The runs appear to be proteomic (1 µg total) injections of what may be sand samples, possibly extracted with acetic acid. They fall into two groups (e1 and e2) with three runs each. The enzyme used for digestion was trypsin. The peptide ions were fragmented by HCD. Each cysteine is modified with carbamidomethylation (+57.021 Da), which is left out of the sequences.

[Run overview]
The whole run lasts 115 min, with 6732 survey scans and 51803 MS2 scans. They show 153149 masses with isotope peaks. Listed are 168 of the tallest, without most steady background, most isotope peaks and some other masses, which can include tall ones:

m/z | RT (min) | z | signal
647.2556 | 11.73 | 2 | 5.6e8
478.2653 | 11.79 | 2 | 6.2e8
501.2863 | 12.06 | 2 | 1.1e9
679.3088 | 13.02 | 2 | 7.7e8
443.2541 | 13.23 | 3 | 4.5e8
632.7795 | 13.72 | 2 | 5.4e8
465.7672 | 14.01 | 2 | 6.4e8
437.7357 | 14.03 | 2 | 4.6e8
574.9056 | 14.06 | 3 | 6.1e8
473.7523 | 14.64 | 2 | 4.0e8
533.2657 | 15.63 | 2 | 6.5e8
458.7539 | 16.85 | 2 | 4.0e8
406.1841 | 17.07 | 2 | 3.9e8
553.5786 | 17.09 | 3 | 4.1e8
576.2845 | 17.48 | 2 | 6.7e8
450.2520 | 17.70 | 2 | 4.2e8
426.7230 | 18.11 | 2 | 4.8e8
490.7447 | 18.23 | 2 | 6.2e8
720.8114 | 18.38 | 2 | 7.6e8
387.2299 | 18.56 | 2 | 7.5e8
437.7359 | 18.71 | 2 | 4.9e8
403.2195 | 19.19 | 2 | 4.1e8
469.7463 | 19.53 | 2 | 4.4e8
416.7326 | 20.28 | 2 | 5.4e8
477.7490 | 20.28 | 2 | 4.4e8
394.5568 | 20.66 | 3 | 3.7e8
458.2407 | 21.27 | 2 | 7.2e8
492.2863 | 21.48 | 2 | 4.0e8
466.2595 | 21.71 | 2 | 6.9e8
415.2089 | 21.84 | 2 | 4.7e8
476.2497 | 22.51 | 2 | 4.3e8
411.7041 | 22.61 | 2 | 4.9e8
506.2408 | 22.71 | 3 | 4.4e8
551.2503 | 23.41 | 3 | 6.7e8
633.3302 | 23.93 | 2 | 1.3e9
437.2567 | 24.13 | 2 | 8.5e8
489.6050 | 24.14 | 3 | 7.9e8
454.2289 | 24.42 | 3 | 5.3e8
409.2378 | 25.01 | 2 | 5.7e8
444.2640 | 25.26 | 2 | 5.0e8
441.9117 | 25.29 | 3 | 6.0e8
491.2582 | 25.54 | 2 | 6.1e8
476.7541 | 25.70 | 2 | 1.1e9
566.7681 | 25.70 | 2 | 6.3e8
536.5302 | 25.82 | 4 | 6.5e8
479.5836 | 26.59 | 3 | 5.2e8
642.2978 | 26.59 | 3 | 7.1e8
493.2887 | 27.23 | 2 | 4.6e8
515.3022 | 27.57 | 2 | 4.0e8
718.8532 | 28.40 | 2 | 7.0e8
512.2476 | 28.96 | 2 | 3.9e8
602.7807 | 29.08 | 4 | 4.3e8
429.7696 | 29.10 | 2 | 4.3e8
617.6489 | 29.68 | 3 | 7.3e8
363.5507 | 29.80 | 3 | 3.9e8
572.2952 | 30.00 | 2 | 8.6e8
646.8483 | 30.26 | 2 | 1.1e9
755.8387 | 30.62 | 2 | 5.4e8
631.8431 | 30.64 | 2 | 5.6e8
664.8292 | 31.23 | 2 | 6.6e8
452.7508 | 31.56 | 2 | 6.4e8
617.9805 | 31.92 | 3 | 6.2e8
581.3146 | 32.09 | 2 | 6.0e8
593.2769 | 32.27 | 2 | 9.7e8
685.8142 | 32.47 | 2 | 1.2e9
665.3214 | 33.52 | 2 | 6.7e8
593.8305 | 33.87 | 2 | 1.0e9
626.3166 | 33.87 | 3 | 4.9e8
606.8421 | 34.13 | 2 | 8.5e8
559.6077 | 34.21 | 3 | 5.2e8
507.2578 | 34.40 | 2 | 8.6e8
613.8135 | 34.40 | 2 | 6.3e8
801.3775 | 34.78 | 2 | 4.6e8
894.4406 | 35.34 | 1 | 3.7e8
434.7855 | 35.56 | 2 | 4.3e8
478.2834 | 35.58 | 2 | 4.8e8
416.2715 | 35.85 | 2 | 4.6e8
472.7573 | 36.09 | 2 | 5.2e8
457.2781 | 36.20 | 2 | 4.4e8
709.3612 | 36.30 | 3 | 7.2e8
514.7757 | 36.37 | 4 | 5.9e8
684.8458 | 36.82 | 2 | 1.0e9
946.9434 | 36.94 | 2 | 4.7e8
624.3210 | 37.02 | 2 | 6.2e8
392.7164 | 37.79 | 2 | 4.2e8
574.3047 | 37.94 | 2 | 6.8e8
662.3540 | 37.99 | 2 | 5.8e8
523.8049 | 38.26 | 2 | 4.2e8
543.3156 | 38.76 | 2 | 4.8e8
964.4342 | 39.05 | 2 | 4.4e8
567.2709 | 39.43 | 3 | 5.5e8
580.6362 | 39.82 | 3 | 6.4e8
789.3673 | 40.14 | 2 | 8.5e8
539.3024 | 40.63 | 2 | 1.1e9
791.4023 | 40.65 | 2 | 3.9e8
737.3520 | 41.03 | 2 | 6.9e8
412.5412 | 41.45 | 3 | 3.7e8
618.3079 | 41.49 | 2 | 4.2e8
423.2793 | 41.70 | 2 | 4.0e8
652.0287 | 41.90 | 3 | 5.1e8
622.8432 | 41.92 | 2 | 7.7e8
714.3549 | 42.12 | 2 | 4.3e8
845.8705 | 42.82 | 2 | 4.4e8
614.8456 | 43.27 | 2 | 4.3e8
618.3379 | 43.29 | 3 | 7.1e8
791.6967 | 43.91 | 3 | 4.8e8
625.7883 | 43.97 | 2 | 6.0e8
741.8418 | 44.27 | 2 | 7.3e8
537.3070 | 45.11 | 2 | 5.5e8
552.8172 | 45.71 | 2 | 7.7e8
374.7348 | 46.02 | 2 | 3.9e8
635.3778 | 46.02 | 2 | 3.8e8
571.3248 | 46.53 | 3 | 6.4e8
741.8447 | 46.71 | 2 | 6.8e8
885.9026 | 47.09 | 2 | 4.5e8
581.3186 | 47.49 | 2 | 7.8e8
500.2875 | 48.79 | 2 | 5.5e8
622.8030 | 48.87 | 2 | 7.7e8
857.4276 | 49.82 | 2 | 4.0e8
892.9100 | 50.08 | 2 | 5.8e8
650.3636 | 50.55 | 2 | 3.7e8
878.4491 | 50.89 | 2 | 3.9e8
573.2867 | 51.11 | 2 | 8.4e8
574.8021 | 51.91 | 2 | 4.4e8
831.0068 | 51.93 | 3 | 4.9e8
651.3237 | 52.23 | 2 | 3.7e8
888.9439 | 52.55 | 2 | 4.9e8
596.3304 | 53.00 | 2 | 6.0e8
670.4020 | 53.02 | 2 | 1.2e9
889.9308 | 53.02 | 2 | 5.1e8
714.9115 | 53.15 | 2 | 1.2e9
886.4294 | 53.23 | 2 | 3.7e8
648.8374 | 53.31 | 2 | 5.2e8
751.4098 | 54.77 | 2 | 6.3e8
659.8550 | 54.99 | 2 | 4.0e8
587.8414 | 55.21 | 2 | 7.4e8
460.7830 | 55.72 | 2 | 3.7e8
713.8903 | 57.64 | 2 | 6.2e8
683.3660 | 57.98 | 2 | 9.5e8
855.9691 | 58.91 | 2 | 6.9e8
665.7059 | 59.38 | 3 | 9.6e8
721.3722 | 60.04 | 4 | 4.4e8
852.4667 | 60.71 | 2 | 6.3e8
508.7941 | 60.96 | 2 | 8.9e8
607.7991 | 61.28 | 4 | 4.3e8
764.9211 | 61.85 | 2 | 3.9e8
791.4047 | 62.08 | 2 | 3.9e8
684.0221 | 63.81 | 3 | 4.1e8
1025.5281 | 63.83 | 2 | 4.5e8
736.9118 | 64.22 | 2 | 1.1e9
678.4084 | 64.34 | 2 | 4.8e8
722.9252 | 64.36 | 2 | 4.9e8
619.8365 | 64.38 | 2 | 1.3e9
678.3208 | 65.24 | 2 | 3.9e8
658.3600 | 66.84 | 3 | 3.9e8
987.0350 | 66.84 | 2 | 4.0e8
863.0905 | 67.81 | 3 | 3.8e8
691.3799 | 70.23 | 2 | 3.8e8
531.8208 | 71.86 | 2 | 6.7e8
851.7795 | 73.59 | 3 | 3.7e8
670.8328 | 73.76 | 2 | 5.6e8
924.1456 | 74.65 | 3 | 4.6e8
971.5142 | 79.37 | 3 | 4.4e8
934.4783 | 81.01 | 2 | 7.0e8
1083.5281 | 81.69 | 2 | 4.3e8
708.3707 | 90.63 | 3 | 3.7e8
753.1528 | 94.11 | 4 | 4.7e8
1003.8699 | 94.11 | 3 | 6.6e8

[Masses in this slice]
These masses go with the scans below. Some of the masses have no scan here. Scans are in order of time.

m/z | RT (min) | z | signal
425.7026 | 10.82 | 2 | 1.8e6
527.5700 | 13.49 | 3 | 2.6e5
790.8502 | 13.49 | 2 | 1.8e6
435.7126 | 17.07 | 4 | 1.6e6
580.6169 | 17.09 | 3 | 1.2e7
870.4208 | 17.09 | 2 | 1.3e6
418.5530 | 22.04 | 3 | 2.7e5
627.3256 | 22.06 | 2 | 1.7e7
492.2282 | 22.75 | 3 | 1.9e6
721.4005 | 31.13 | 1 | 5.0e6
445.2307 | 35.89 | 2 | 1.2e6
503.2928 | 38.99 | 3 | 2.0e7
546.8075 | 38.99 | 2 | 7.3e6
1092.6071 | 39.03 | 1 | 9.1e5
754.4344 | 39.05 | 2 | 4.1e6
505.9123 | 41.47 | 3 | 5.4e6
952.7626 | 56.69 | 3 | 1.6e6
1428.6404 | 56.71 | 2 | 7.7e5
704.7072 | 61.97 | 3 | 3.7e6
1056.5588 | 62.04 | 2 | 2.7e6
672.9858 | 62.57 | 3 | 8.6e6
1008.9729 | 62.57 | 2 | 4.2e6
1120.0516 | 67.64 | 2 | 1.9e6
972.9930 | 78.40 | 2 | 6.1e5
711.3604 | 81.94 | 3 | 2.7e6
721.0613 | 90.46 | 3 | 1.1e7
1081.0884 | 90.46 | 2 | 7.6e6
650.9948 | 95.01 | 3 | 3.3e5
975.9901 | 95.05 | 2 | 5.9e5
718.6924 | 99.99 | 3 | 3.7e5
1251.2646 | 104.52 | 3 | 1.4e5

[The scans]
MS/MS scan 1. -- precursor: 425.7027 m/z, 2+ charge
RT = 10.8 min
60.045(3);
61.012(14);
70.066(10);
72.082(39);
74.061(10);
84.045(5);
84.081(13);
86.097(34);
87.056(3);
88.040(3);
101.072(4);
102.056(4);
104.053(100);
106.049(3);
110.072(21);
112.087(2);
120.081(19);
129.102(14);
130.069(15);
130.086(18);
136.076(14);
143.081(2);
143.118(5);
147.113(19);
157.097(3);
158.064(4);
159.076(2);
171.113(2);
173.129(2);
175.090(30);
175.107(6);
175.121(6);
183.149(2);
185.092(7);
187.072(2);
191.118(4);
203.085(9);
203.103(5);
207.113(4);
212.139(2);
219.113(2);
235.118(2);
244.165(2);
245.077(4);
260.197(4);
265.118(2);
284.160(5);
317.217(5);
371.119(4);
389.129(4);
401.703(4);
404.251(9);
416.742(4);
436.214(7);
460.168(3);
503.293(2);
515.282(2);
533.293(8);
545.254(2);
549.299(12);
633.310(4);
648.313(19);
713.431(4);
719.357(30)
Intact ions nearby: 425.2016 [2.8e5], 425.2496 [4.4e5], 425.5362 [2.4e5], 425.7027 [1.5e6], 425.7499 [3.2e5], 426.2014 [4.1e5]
Ion assignments: 60.045 Imm-S; 84.045 Imm-E-H2O; 84.081 Imm-K-NH3; 86.097 Imm-L/I; 88.040 Imm-D; 102.056 Imm-E; 104.053 Imm-M; 129.102 y1-H2O; 130.086 y1-NH3; 143.118 internal-GI-CO; 147.113 y1; 159.076 internal-AD-CO; 171.113 internal-GI; 175.090 a2; 187.072 internal-AD; 203.085 b2; 245.077 internal-DE; 260.197 y2; 317.217 y3; 389.129 internal-DESG; 404.251 y4; 515.282 y5-H2O; 533.293 y5; 719.357 y7
Peptide call: MADESGIK
Assignment confidence: almost certain

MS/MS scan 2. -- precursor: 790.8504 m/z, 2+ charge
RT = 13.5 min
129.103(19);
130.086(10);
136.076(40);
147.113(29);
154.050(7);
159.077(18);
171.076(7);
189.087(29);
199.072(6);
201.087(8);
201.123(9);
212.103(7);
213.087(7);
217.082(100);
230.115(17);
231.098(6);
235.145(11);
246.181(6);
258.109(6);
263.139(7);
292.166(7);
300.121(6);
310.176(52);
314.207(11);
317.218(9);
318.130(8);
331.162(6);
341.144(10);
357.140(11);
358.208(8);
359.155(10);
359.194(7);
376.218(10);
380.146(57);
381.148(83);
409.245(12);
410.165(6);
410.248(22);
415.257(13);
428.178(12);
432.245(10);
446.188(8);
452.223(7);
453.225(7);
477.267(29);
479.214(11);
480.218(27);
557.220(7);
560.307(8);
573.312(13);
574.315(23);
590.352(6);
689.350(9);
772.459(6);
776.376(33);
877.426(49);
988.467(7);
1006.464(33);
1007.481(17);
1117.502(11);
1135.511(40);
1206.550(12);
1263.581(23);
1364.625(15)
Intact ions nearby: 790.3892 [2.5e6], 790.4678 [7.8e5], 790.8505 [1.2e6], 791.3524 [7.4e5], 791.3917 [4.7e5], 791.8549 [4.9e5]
Ion assignments: 129.103 y1-H2O; 130.086 y1-NH3; 147.113 y1; 159.077 internal-TG; 189.087 a2; 199.072 b2-H2O; 201.087 internal-AE; 212.103 internal-TGA-H2O; 213.087 internal-ET-H2O; 217.082 b2; 230.115 internal-TGA; 231.098 internal-ET; 246.181 y2; 258.109 internal-EQ; 300.121 b3-H2O; 317.218 y3; 318.130 b3; 357.140 b4-H2O; 359.155 internal-ETGA; 428.178 b5-H2O; 432.245 y4; 446.188 b5; 557.220 b6-H2O; 560.307 y5; 689.350 y6; 776.376 y7; 877.426 y8; 988.467 y9-H2O; 1006.464 y9; 1117.502 y10-H2O; 1135.511 y10; 1206.550 y11; 1263.581 y12; 1364.625 y13
Peptide call: SETGAEETSEQDAVK
Assignment confidence: almost certain

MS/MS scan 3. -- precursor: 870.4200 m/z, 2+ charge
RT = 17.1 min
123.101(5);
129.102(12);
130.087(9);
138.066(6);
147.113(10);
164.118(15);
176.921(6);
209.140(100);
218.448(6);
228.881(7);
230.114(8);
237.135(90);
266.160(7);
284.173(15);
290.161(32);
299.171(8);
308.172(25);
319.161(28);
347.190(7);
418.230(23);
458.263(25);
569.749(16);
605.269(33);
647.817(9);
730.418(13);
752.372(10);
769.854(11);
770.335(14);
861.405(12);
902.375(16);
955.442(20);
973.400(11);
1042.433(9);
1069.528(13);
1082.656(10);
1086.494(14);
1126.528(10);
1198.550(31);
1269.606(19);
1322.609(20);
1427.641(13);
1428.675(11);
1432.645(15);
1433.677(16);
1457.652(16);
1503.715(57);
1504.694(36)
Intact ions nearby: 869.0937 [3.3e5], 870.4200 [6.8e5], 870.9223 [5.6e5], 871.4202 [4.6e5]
Ion assignments: 129.102 y1-H2O; 130.087 y1-NH3; 147.113 y1; 209.140 a2; 237.135 b2; 290.161 b3-H2O; 308.172 b3; 319.161 y3; 418.230 y4; 569.749 b10 2+; 605.269 b11 2+; 1069.528 y10; 1269.606 y12; 1322.609 b12; 1503.715 y14
Peptide call: HVAYAESHDQALVGDK
Assignment confidence: almost certain

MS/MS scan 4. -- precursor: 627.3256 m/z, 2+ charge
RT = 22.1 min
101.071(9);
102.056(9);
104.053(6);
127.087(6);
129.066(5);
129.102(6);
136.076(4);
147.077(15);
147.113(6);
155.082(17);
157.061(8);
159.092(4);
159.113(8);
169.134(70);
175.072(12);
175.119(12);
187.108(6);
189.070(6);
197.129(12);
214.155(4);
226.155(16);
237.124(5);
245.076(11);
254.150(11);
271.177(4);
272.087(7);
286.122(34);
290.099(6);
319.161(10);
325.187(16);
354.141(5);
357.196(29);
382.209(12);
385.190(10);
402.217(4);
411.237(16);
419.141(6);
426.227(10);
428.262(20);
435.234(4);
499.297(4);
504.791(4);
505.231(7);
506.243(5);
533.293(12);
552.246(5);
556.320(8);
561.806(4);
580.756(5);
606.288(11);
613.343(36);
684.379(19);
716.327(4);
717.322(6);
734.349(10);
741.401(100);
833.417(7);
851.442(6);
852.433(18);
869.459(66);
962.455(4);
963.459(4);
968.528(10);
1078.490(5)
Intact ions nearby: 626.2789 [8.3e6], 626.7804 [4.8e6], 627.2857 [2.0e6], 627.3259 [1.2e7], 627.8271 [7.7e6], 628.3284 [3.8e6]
Ion assignments: 101.071 Imm-Q; 104.053 Imm-M; 127.087 internal-GP-CO; 129.066 internal-GA; 155.082 internal-GP; 169.134 internal-PV-CO; 175.119 y1; 189.070 b2; 197.129 internal-PV; 254.150 internal-GPV; 286.122 b3; 325.187 internal-PVQ; 357.196 a4; 382.209 internal-GPVQ; 385.190 b4; 411.237 y4-NH3; 428.262 y4; 435.234 y10 2+; 499.297 y5; 533.293 y12 2+; 556.320 y6; 561.806 y13 2+; 613.343 y7; 684.379 y8; 741.401 y9; 852.433 y10-NH3; 869.459 y10; 962.455 b12-H2O; 963.459 b12-H2O 13C; 968.528 y11
Peptide call: MGPVQGAGGAPGVR
Assignment confidence: almost certain
Likely co-fragmented peptide: SSDEVQTWGDK (2+, m/z 626.28): 147.113 y1; 175.072 b2; 290.099 b3; 319.161 y3; 419.141 b4; 606.288 y5; 734.349 y6; 833.417 y7

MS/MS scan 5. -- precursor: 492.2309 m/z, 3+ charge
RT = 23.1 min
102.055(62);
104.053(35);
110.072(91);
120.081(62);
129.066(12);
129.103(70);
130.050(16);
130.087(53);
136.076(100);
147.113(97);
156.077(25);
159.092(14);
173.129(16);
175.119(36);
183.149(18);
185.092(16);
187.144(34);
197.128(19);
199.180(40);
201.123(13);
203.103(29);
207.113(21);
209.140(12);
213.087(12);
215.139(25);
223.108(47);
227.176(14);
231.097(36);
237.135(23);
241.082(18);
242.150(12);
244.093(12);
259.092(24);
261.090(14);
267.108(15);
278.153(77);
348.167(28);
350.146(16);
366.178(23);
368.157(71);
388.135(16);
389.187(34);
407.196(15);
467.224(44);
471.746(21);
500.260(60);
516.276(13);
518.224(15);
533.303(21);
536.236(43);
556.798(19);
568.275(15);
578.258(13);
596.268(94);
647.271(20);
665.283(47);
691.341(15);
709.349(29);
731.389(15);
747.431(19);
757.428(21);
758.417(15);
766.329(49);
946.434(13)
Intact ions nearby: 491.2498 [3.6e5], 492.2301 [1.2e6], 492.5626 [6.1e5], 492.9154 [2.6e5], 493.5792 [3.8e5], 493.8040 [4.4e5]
Ion assignments: 102.055 Imm-E; 104.053 Imm-M; 110.072 Imm-H; 129.103 y1-H2O; 130.087 y1-NH3; 147.113 y1; 187.144 internal-IT-CO; 197.128 internal-IT-H2O; 203.103 a2; 209.140 internal-HV-CO; 213.087 b2-H2O; 215.139 internal-IT; 231.097 b2; 237.135 internal-HV; 241.082 internal-EE-H2O; 259.092 internal-EE; 261.090 internal-EM; 267.108 internal-EH; 278.153 y2; 348.167 internal-EHV-H2O; 350.146 b3-H2O; 366.178 internal-EHV; 368.157 b3; 388.135 internal-EEE; 389.187 y3-H2O; 407.196 y3; 467.224 b4; 518.224 y4-H2O; 536.236 y4; 568.275 a5; 578.258 b5-H2O; 596.268 b5; 647.271 y5-H2O; 665.283 y5; 691.341 b6-H2O; 709.349 b6; 766.329 y6
Peptide call: TEHVEITEEEMK
Assignment confidence: almost certain

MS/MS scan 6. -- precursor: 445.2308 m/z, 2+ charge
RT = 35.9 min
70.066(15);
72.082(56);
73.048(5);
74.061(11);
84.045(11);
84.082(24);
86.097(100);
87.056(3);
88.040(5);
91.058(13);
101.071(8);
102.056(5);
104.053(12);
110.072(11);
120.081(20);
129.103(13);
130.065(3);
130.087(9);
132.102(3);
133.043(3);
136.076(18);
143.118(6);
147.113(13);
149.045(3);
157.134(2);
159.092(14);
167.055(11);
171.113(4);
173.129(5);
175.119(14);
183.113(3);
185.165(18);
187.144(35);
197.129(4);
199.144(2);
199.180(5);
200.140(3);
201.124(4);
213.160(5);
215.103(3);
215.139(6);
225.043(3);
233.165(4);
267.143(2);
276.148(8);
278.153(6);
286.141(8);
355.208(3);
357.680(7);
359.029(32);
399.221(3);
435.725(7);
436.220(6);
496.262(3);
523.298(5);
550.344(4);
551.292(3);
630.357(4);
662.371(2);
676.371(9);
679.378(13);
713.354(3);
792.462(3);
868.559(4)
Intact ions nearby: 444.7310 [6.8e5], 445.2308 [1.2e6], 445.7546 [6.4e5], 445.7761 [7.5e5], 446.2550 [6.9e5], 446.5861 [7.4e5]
Ion assignments: nothing assigned
Peptide call: unknown

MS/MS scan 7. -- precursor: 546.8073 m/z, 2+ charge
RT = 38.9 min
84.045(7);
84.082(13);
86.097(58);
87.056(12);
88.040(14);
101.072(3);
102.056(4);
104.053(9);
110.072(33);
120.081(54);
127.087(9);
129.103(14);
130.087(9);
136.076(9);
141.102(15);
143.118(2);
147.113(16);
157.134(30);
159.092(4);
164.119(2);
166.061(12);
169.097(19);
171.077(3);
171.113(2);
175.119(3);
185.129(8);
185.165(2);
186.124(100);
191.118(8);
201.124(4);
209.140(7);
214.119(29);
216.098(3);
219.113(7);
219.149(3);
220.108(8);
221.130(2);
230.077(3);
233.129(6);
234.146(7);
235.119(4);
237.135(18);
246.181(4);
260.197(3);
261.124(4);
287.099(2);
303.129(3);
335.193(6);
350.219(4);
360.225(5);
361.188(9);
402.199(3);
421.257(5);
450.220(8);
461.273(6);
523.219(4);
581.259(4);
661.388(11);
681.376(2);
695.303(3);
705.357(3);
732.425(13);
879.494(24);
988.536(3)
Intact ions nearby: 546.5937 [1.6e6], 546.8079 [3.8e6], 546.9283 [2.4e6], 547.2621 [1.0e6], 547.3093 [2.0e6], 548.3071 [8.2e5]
Ion assignments: 84.082 Imm-K-NH3; 86.097 Imm-L/I; 87.056 a1; 120.081 Imm-F; 129.103 y1-H2O; 130.087 y1-NH3; 147.113 y1; 157.134 internal-AL-CO; 185.129 internal-AL; 186.124 a2; 191.118 internal-FA-CO; 201.124 internal-LS; 214.119 b2; 216.098 internal-TN; 219.113 internal-FA; 246.181 y2; 303.129 internal-STN; 360.225 y3; 361.188 b3; 402.199 internal-STNV; 461.273 y4; 661.388 y6; 732.425 y7; 879.494 y8
Peptide call: NVFALSTNVK
Assignment confidence: almost certain

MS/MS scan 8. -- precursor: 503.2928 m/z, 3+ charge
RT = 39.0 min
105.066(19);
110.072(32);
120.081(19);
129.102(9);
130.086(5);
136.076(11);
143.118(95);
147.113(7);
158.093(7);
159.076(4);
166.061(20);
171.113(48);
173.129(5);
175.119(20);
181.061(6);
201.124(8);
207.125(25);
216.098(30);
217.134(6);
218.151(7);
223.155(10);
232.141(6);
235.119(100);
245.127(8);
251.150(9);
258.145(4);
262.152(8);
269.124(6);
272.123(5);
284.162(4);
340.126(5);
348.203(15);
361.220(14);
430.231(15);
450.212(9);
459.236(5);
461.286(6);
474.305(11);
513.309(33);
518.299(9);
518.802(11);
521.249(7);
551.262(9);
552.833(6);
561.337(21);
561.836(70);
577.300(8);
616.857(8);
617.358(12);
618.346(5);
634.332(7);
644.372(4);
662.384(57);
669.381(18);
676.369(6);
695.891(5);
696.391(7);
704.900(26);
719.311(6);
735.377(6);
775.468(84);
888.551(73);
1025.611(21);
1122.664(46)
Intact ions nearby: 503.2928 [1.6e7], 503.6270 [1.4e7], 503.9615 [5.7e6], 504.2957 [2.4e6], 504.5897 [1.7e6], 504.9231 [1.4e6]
Ion assignments: 110.072 Imm-H; 143.118 a2; 158.093 y1-NH3; 159.076 internal-AS; 171.113 b2; 173.129 internal-SL-CO; 175.119 y1; 201.124 internal-SL; 207.125 internal-PH-CO; 216.098 internal-SQ; 223.155 internal-HL-CO; 235.119 internal-PH; 245.127 y2-NH3; 251.150 internal-HL; 258.145 b3; 262.152 y2; 348.203 internal-PHL; 361.220 y3; 450.212 internal-SQPH; 461.286 internal-PHLI; 474.305 y4; 513.309 y9 2+; 552.833 y10-H2O 2+; 561.337 y5; 561.836 y10 2+; 616.857 y11-H2O 2+; 617.358 y11-NH3 2+; 644.372 y6-H2O; 662.384 y6; 669.381 y12 2+; 695.891 y13-H2O 2+; 696.391 y13-NH3 2+; 704.900 y13 2+; 775.468 y7; 888.551 y8; 1025.611 y9; 1122.664 y10
Peptide call: VASQPHLITSLVSR
Assignment confidence: almost certain

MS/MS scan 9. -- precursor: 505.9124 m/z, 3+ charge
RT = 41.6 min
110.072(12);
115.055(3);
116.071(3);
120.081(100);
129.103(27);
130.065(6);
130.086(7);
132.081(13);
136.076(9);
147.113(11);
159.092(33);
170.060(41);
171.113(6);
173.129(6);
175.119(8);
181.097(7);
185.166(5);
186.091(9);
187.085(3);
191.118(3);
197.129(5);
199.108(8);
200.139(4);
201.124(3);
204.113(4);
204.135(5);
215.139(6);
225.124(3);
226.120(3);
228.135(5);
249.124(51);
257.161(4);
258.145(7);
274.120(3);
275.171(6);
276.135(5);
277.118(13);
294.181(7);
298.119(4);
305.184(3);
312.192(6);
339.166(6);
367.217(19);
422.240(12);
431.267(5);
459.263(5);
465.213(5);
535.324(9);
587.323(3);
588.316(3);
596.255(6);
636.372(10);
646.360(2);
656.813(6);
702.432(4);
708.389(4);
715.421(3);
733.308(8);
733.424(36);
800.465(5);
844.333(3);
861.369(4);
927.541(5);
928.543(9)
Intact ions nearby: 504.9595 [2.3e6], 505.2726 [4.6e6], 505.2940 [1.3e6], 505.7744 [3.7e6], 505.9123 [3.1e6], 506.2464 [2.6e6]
Ion assignments: 110.072 Imm-H; 129.103 y1-H2O; 130.086 y1-NH3; 147.113 y1; 159.092 Imm-W; 204.135 y2; 298.119 b2-NH3; 305.184 y3; 465.213 y4; 596.255 y5; 733.308 y6; 844.333 y7-NH3; 861.369 y7
Peptide call: WQLNIQHMCTGK
Assignment confidence: almost certain

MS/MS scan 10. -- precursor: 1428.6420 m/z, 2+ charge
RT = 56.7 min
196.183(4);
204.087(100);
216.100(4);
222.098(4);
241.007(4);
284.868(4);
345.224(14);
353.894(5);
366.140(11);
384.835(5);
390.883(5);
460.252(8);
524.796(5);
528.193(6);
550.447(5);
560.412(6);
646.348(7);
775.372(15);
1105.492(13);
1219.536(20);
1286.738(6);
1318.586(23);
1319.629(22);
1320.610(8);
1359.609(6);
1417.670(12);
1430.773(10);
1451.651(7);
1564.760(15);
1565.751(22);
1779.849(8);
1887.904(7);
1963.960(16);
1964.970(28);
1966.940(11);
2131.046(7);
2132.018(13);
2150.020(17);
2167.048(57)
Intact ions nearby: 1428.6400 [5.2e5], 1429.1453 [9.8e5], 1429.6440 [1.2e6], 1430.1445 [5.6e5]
Ion assignments: 204.087 oxonium HexNAc; 345.224 y3; 366.140 oxonium HexHexNAc; 460.252 y4; 528.193 oxonium Hex2HexNAc; 646.348 b6; 775.372 y6; 1105.492 y9; 1219.536 y10; 1318.586 y11; 1417.670 y12; 1963.960 Y0; 1964.970 Y0 13C; 2167.048 Y1
Peptide call: N[+892.3172]ATLFVVNSQDEWDAVR
Assignment confidence: highly likely

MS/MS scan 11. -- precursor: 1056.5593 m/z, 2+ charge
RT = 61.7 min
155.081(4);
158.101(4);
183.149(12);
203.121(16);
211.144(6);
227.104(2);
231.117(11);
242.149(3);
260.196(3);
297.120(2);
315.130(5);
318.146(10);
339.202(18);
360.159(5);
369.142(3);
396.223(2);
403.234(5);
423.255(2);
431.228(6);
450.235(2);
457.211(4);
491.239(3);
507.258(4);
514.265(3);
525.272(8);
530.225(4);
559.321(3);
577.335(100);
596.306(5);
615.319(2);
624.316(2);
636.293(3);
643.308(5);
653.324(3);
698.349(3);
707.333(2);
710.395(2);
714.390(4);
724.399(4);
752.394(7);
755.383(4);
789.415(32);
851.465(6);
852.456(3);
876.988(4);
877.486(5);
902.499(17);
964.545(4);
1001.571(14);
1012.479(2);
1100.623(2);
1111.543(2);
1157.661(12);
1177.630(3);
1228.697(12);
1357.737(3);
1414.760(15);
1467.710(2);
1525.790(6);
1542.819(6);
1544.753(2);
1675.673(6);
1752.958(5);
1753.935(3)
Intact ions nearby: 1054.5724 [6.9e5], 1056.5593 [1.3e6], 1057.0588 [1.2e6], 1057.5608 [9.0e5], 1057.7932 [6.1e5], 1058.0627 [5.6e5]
Ion assignments: 155.081 internal-PG; 183.149 internal-PI-CO; 203.121 a2; 211.144 internal-PI; 227.104 internal-EP; 231.117 b2; 242.149 internal-IQ; 260.196 y2; 297.120 internal-QGE-H2O; 315.130 internal-QGE; 318.146 internal-PGY; 339.202 internal-PIQ; 360.159 b3; 396.223 internal-PIQG; 423.255 y3; 431.228 internal-PGYL; 457.211 b4; 530.225 internal-PDPGY; 577.335 y5; 596.306 internal-PIQGEA; 643.308 internal-PDPGYL; 698.349 b6; 755.383 b7; 789.415 y7; 876.988 y17 2+; 877.486 y17 2+ 13C; 902.499 y8; 1001.571 y9; 1012.479 b10; 1111.543 b11; 1157.661 y11; 1228.697 y12; 1357.737 y13; 1414.760 y14; 1525.790 y15-NH3; 1542.819 y15; 1752.958 y17
Peptide call: MVEPIQGEAGVVLPDPGYLK
Assignment confidence: almost certain

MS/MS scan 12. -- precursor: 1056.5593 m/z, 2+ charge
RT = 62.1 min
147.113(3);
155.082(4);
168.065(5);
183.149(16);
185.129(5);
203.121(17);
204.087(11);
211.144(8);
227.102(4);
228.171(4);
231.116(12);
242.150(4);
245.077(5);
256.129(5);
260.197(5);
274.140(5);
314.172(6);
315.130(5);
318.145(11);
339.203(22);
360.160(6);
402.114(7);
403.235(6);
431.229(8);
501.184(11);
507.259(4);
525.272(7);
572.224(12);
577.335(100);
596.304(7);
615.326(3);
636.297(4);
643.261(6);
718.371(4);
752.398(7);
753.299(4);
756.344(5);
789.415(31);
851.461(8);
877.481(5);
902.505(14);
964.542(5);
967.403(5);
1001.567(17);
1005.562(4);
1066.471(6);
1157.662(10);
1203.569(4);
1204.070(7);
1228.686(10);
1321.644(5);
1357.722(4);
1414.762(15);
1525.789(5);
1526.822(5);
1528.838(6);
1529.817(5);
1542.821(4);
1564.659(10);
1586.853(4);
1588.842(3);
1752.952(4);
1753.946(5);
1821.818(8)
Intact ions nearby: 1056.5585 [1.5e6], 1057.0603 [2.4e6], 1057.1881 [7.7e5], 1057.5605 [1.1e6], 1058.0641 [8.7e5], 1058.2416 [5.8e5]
The same precursor as scan 11 and at about the same time. Shared peaks include that scan's y8, y9, y11, y12, y13, y14, y15 and y17.
Ion assignments: 147.113 y1; 155.082 internal-PG; 183.149 internal-PI-CO; 203.121 a2; 211.144 internal-PI; 227.102 internal-EP; 231.116 b2; 242.150 internal-IQ; 260.197 y2; 315.130 internal-QGE; 318.145 internal-PGY; 339.203 internal-PIQ; 360.160 b3; 431.229 internal-PGYL; 577.335 y5; 596.304 internal-PIQGEA; 789.415 y7; 902.505 y8; 1001.567 y9; 1157.662 y11; 1228.686 y12; 1357.722 y13; 1414.762 y14; 1525.789 y15-NH3; 1542.821 y15; 1752.952 y17; 1753.946 y17 13C
Peptide call: MVEPIQGEAGVVLPDPGYLK
Assignment confidence: almost certain

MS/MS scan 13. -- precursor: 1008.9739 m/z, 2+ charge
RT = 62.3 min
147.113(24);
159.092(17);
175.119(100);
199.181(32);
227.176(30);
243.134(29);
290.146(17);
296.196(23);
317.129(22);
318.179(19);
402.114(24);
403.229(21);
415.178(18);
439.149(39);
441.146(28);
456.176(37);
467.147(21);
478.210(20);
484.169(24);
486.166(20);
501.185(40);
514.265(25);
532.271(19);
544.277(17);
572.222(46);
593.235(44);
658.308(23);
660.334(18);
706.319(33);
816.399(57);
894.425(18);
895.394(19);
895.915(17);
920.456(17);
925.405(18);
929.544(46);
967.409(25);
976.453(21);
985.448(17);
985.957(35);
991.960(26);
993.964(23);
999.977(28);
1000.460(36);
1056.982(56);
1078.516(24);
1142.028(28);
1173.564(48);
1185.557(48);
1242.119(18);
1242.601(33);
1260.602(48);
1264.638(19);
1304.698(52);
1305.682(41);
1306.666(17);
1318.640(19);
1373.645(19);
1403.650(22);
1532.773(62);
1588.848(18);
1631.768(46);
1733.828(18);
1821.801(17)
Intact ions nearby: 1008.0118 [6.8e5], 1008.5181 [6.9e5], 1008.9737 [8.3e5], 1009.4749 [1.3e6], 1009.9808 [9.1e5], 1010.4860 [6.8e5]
Ion assignments: 147.113 y1; 159.092 Imm-W; 318.179 y3; 415.178 b3; 478.210 y4; 593.235 y5; 706.319 y6; 999.977 parent-H2O 2+; 1000.460 parent-NH3 2+; 1173.564 y10; 1242.601 y11-H2O; 1260.602 y11; 1733.828 y15
Peptide call: WPMTQLSPQEIIDCNGK
Assignment confidence: highly likely
Likely co-fragmented peptide: MANIGGGLPYDPAIISVSSR (2+, m/z 1009.53): 175.119 y1; 317.129 b3; 929.544 y9; 1304.698 y12; 1588.848 y16

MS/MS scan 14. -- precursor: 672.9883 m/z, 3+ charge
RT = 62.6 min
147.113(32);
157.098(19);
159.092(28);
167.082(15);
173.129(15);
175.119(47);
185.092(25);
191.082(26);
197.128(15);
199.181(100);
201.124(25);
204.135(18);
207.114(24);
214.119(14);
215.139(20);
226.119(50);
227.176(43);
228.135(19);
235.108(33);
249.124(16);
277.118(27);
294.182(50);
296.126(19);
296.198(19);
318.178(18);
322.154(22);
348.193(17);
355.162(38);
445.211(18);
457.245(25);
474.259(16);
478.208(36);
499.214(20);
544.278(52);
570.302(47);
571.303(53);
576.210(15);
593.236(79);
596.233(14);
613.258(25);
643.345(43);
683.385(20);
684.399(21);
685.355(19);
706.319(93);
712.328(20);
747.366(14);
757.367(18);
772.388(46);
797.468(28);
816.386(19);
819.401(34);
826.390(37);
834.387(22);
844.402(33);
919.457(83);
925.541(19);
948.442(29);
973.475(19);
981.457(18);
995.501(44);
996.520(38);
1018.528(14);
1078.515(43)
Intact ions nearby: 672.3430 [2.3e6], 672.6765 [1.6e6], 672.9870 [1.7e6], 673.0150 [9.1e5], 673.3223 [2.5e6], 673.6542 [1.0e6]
Same neutral mass as scan 13, in a different charge state and at about the same time. Shared peaks include that scan's y1, y3, y4, y5 and y6.
Ion assignments: 147.113 y1; 159.092 Imm-W; 204.135 y2; 318.178 y3; 355.162 internal-PQE; 478.208 y4; 576.210 y5-NH3; 593.236 y5; 706.319 y6; 757.367 b6; 819.401 y7; 826.390 b7-H2O; 844.402 b7; 948.442 y8
Peptide call: WPMTQLSPQEIIDCNGK
Assignment confidence: almost certain
Likely co-fragmented peptide: IISAPSEGGANVFEVSYFK (3+, m/z 672.34): 227.176 b2; 294.182 y2; 457.245 y3; 544.278 y4; 643.345 y5; 772.388 y6; 919.457 y7; 1018.528 y8

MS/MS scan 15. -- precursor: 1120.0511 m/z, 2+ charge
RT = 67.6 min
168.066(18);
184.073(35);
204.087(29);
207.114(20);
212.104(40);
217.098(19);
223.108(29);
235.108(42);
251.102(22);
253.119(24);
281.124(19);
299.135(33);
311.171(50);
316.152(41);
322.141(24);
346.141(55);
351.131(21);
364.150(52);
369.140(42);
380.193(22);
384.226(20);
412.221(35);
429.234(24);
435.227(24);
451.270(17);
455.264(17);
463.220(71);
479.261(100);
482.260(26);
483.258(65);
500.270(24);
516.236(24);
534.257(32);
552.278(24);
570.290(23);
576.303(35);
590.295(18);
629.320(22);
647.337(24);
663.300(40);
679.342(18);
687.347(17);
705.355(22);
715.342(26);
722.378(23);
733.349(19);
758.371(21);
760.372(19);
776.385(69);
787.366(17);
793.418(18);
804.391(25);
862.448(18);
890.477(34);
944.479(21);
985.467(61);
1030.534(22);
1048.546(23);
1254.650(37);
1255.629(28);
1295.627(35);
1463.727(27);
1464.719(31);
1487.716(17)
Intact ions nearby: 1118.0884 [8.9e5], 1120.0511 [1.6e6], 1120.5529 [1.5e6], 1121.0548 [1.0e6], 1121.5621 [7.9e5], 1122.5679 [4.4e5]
Ion assignments: 207.114 a2; 217.098 b2-H2O; 235.108 b2; 253.119 y2; 281.124 internal-PSN-H2O; 299.135 internal-PSN; 311.171 internal-PNV; 316.152 internal-SEV; 322.141 internal-ASY; 346.141 b3-H2O; 364.150 b3; 380.193 internal-PAPN; 412.221 internal-PSNL; 429.234 internal-SEVI; 435.227 a4; 463.220 b4; 479.261 internal-PAPNV; 483.258 internal-PSNLA; 570.290 internal-PSNLAS; 576.303 b5; 647.337 b6; 687.347 y6; 758.371 b7-H2O; 776.385 b7; 944.479 b9; 985.467 y9; 1254.650 b12; 1295.627 y12; 1463.727 y14; 1464.719 y14 13C
Peptide call: FSEVIAEPAPNVPSNLASYAY
Assignment confidence: almost certain

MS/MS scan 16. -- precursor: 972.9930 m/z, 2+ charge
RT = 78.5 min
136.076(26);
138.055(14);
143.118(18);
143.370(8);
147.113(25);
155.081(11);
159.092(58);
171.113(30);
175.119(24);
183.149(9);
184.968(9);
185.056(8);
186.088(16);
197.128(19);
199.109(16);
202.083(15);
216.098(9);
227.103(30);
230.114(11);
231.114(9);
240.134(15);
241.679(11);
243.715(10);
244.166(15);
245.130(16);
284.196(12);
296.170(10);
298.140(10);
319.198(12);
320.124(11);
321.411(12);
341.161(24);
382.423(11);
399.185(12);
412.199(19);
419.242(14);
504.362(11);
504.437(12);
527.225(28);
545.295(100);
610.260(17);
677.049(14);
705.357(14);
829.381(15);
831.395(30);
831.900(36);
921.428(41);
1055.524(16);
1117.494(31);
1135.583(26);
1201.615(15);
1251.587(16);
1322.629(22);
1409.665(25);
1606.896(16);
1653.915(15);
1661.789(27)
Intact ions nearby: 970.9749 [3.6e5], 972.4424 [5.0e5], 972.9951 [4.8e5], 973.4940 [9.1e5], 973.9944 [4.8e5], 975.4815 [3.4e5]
Ion assignments: 143.118 a2; 147.113 y1; 159.092 Imm-W; 171.113 b2; 284.196 b3; 298.140 internal-PEA; 319.198 y3; 341.161 internal-PGW; 399.185 internal-PEAT; 412.199 internal-PGWA; 527.225 internal-PGWAD; 545.295 y5; 831.395 y15 2+; 831.900 y15 2+ 13C; 921.428 y8; 1661.789 y15
Peptide call: GLLPGWADTIFNDPEATK
Assignment confidence: highly likely

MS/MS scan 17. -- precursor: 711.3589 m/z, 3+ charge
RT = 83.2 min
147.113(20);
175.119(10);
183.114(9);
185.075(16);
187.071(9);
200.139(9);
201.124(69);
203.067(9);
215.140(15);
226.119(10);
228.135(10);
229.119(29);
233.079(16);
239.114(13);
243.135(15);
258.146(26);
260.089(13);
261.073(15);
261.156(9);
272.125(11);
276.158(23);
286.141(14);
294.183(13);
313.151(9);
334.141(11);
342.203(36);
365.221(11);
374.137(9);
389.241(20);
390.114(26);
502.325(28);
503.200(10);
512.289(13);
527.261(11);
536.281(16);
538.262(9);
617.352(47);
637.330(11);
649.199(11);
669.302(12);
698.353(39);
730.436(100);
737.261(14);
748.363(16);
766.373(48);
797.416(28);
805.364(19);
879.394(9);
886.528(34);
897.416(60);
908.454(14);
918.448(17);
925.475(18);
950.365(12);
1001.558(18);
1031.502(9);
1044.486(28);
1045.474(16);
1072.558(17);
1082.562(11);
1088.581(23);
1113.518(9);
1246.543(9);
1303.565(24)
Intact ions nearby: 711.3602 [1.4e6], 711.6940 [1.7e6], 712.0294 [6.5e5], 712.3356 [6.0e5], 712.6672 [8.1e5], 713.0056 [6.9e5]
Ion assignments: 147.113 y1; 201.124 a2; 203.067 internal-SD; 215.140 internal-IE-CO; 229.119 b2; 239.114 internal-HT; 243.135 internal-IE; 258.146 a3; 260.089 internal-SDG; 272.125 internal-DGV; 276.158 y2; 286.141 b3; 342.203 internal-LDL; 389.241 y3; 502.325 y4; 536.281 b5; 617.352 y5; 637.330 b6; 730.436 y6; 766.373 b7; 886.528 y8; 897.416 b8; 1001.558 y9; 1044.486 b9; 1088.581 y10; 1246.543 b11; 1303.565 b12
Peptide call: DLGIHTEMFSDGVLDLIEK
Assignment confidence: almost certain
Likely co-fragmented peptide: QFDCDAVNLFQVGEFAFK (3+, m/z 712.33): 294.183 y2; 365.221 y3; 512.289 y4; 698.353 y6; 737.261 b6; 797.416 y7; 925.475 y8; 950.365 b8

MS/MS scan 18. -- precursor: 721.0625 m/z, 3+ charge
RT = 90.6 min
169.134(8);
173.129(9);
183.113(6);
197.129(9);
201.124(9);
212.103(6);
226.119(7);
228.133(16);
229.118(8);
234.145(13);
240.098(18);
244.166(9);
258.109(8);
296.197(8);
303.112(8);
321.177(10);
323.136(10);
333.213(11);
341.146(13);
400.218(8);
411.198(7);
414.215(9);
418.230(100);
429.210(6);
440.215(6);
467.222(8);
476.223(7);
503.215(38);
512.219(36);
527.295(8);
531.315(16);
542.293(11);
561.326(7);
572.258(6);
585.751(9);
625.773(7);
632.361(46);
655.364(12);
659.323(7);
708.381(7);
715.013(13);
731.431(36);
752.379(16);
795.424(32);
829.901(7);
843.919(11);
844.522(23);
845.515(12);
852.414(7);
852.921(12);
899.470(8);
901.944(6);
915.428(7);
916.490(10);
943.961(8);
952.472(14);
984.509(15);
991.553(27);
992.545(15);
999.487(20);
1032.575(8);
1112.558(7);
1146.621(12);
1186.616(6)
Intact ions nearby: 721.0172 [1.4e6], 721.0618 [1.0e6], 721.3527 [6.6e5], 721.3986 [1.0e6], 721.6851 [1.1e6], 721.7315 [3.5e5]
Ion assignments: 173.129 internal-SL-CO; 183.113 internal-SL-H2O; 201.124 internal-SL; 228.133 b2; 234.145 y2; 303.112 internal-NGM; 321.177 y3; 400.218 y4-H2O; 411.198 b4-H2O; 418.230 y4; 429.210 b4; 531.315 y5; 542.293 b5; 632.361 y6; 731.431 y7; 844.522 y8; 899.470 b8-NH3; 916.490 b8; 1032.575 y10; 1146.621 y11; 1186.616 b11
Peptide call: INNSLLNFVNGMLVTLPSSK
Assignment confidence: almost certain

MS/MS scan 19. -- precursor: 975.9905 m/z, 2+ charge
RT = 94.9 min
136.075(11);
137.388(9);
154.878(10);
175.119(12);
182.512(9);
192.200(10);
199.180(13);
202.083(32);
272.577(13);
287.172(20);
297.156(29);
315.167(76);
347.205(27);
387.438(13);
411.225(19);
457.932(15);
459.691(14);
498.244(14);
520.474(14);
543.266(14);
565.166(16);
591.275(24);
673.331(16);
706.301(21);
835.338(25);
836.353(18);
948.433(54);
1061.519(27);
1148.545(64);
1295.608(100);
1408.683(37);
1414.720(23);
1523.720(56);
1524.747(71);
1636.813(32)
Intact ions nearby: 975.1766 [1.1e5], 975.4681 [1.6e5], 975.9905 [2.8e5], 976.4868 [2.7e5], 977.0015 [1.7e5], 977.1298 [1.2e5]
Ion assignments: 175.119 y1; 202.083 b2; 287.172 a3; 297.156 b3-H2O; 315.167 b3; 347.205 y3; 411.225 b4-NH3; 591.275 y5; 706.301 y6; 835.338 y7; 948.433 y8; 1061.519 y9; 1148.545 y10; 1295.608 y11; 1408.683 y12; 1523.720 y13; 1636.813 y14
Peptide call: NSLIDLFSLLEDEDATR
Assignment confidence: almost certain

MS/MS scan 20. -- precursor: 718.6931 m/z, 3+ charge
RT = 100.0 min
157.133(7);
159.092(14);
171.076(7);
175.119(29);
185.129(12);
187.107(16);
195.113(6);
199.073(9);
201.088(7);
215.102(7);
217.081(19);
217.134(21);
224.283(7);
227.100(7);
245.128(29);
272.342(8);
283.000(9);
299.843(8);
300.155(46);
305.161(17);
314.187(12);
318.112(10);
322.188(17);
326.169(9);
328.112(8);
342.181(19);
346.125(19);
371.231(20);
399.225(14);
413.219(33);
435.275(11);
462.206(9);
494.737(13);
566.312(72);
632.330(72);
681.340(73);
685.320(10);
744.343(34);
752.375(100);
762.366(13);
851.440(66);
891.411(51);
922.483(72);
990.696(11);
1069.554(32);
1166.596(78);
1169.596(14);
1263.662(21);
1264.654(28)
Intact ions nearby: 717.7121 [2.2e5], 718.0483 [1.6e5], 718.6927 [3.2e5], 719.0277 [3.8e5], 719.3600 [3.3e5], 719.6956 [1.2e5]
Ion assignments: 157.133 a2; 175.119 y1; 185.129 b2; 187.107 internal-VS; 195.113 internal-PP; 199.073 internal-SE-H2O; 215.102 internal-DV; 217.081 internal-SE; 217.134 internal-FP-CO; 245.128 internal-FP; 300.155 b3; 305.161 y2-NH3; 318.112 internal-ADM; 322.188 y2; 328.112 internal-SEE-H2O; 342.181 internal-FPP; 346.125 internal-SEE; 371.231 a4; 399.225 b4; 413.219 internal-PPFA; 435.275 y3; 566.312 y4; 632.330 y11 2+; 681.340 y5; 744.343 b7; 752.375 y6; 851.440 y7; 891.411 b8; 922.483 y8; 1069.554 y9; 1166.596 y10; 1263.662 y11
Peptide call: LADVSEEFPPFAVADMLFR
Assignment confidence: almost certain

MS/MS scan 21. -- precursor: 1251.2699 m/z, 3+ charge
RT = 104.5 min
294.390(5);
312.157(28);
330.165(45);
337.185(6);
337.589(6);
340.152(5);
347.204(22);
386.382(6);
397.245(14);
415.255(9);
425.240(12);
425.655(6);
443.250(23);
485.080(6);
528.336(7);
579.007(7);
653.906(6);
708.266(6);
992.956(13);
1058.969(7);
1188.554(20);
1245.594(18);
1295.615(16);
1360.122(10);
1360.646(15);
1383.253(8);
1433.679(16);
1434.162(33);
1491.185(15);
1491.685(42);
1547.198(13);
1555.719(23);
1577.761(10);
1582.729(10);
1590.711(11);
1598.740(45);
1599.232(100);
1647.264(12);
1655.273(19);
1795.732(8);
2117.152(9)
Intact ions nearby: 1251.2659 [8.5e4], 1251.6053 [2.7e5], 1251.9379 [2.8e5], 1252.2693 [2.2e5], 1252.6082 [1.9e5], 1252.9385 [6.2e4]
Ion assignments: 312.157 b3-H2O; 330.165 b3; 347.204 y3; 415.255 a4; 425.240 b4-H2O; 443.250 b4; 992.956 y16 2+; 1188.554 y19 2+; 1245.594 parent-NH3 3+; 1295.615 y21 2+; 1360.122 y22 2+; 1433.679 y23 2+; 1491.185 y24 2+; 1491.685 y24 2+ 13C; 1555.719 b26-NH3 2+; 1598.740 y26 2+; 1599.232 y26 2+ 13C; 1655.273 y27 2+
Peptide call: LDTLLSQDFETIYVEFSNNIERPLCEYDTAR
Assignment confidence: highly likely

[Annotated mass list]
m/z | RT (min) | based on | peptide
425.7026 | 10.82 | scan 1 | MADESGIK
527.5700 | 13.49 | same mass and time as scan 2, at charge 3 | SETGAEETSEQDAVK
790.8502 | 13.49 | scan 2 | SETGAEETSEQDAVK
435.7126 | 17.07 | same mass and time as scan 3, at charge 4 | HVAYAESHDQALVGDK
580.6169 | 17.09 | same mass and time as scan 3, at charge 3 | HVAYAESHDQALVGDK
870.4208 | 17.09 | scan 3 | HVAYAESHDQALVGDK
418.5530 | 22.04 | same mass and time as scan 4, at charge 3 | MGPVQGAGGAPGVR
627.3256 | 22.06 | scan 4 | MGPVQGAGGAPGVR
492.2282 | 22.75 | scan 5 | TEHVEITEEEMK
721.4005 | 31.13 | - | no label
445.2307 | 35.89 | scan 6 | no label
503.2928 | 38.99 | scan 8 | VASQPHLITSLVSR
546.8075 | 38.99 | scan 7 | NVFALSTNVK
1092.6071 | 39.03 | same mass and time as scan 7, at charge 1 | NVFALSTNVK
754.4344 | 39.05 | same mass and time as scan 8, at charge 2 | VASQPHLITSLVSR
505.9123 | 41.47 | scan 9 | WQLNIQHMCTGK
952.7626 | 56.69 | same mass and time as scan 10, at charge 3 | N[+892.3172]ATLFVVNSQDEWDAVR
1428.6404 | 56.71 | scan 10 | N[+892.3172]ATLFVVNSQDEWDAVR
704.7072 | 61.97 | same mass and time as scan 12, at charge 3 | MVEPIQGEAGVVLPDPGYLK
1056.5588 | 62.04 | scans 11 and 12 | MVEPIQGEAGVVLPDPGYLK
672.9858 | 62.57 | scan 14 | WPMTQLSPQEIIDCNGK
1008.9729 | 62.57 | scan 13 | WPMTQLSPQEIIDCNGK
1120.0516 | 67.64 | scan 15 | FSEVIAEPAPNVPSNLASYAY
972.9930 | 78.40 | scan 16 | GLLPGWADTIFNDPEATK
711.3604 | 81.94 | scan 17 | DLGIHTEMFSDGVLDLIEK
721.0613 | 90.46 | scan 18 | INNSLLNFVNGMLVTLPSSK
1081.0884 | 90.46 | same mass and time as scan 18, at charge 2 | INNSLLNFVNGMLVTLPSSK
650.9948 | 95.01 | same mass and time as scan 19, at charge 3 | NSLIDLFSLLEDEDATR
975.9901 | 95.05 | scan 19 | NSLIDLFSLLEDEDATR
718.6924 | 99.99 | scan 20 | LADVSEEFPPFAVADMLFR
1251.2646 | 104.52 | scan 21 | LDTLLSQDFETIYVEFSNNIERPLCEYDTAR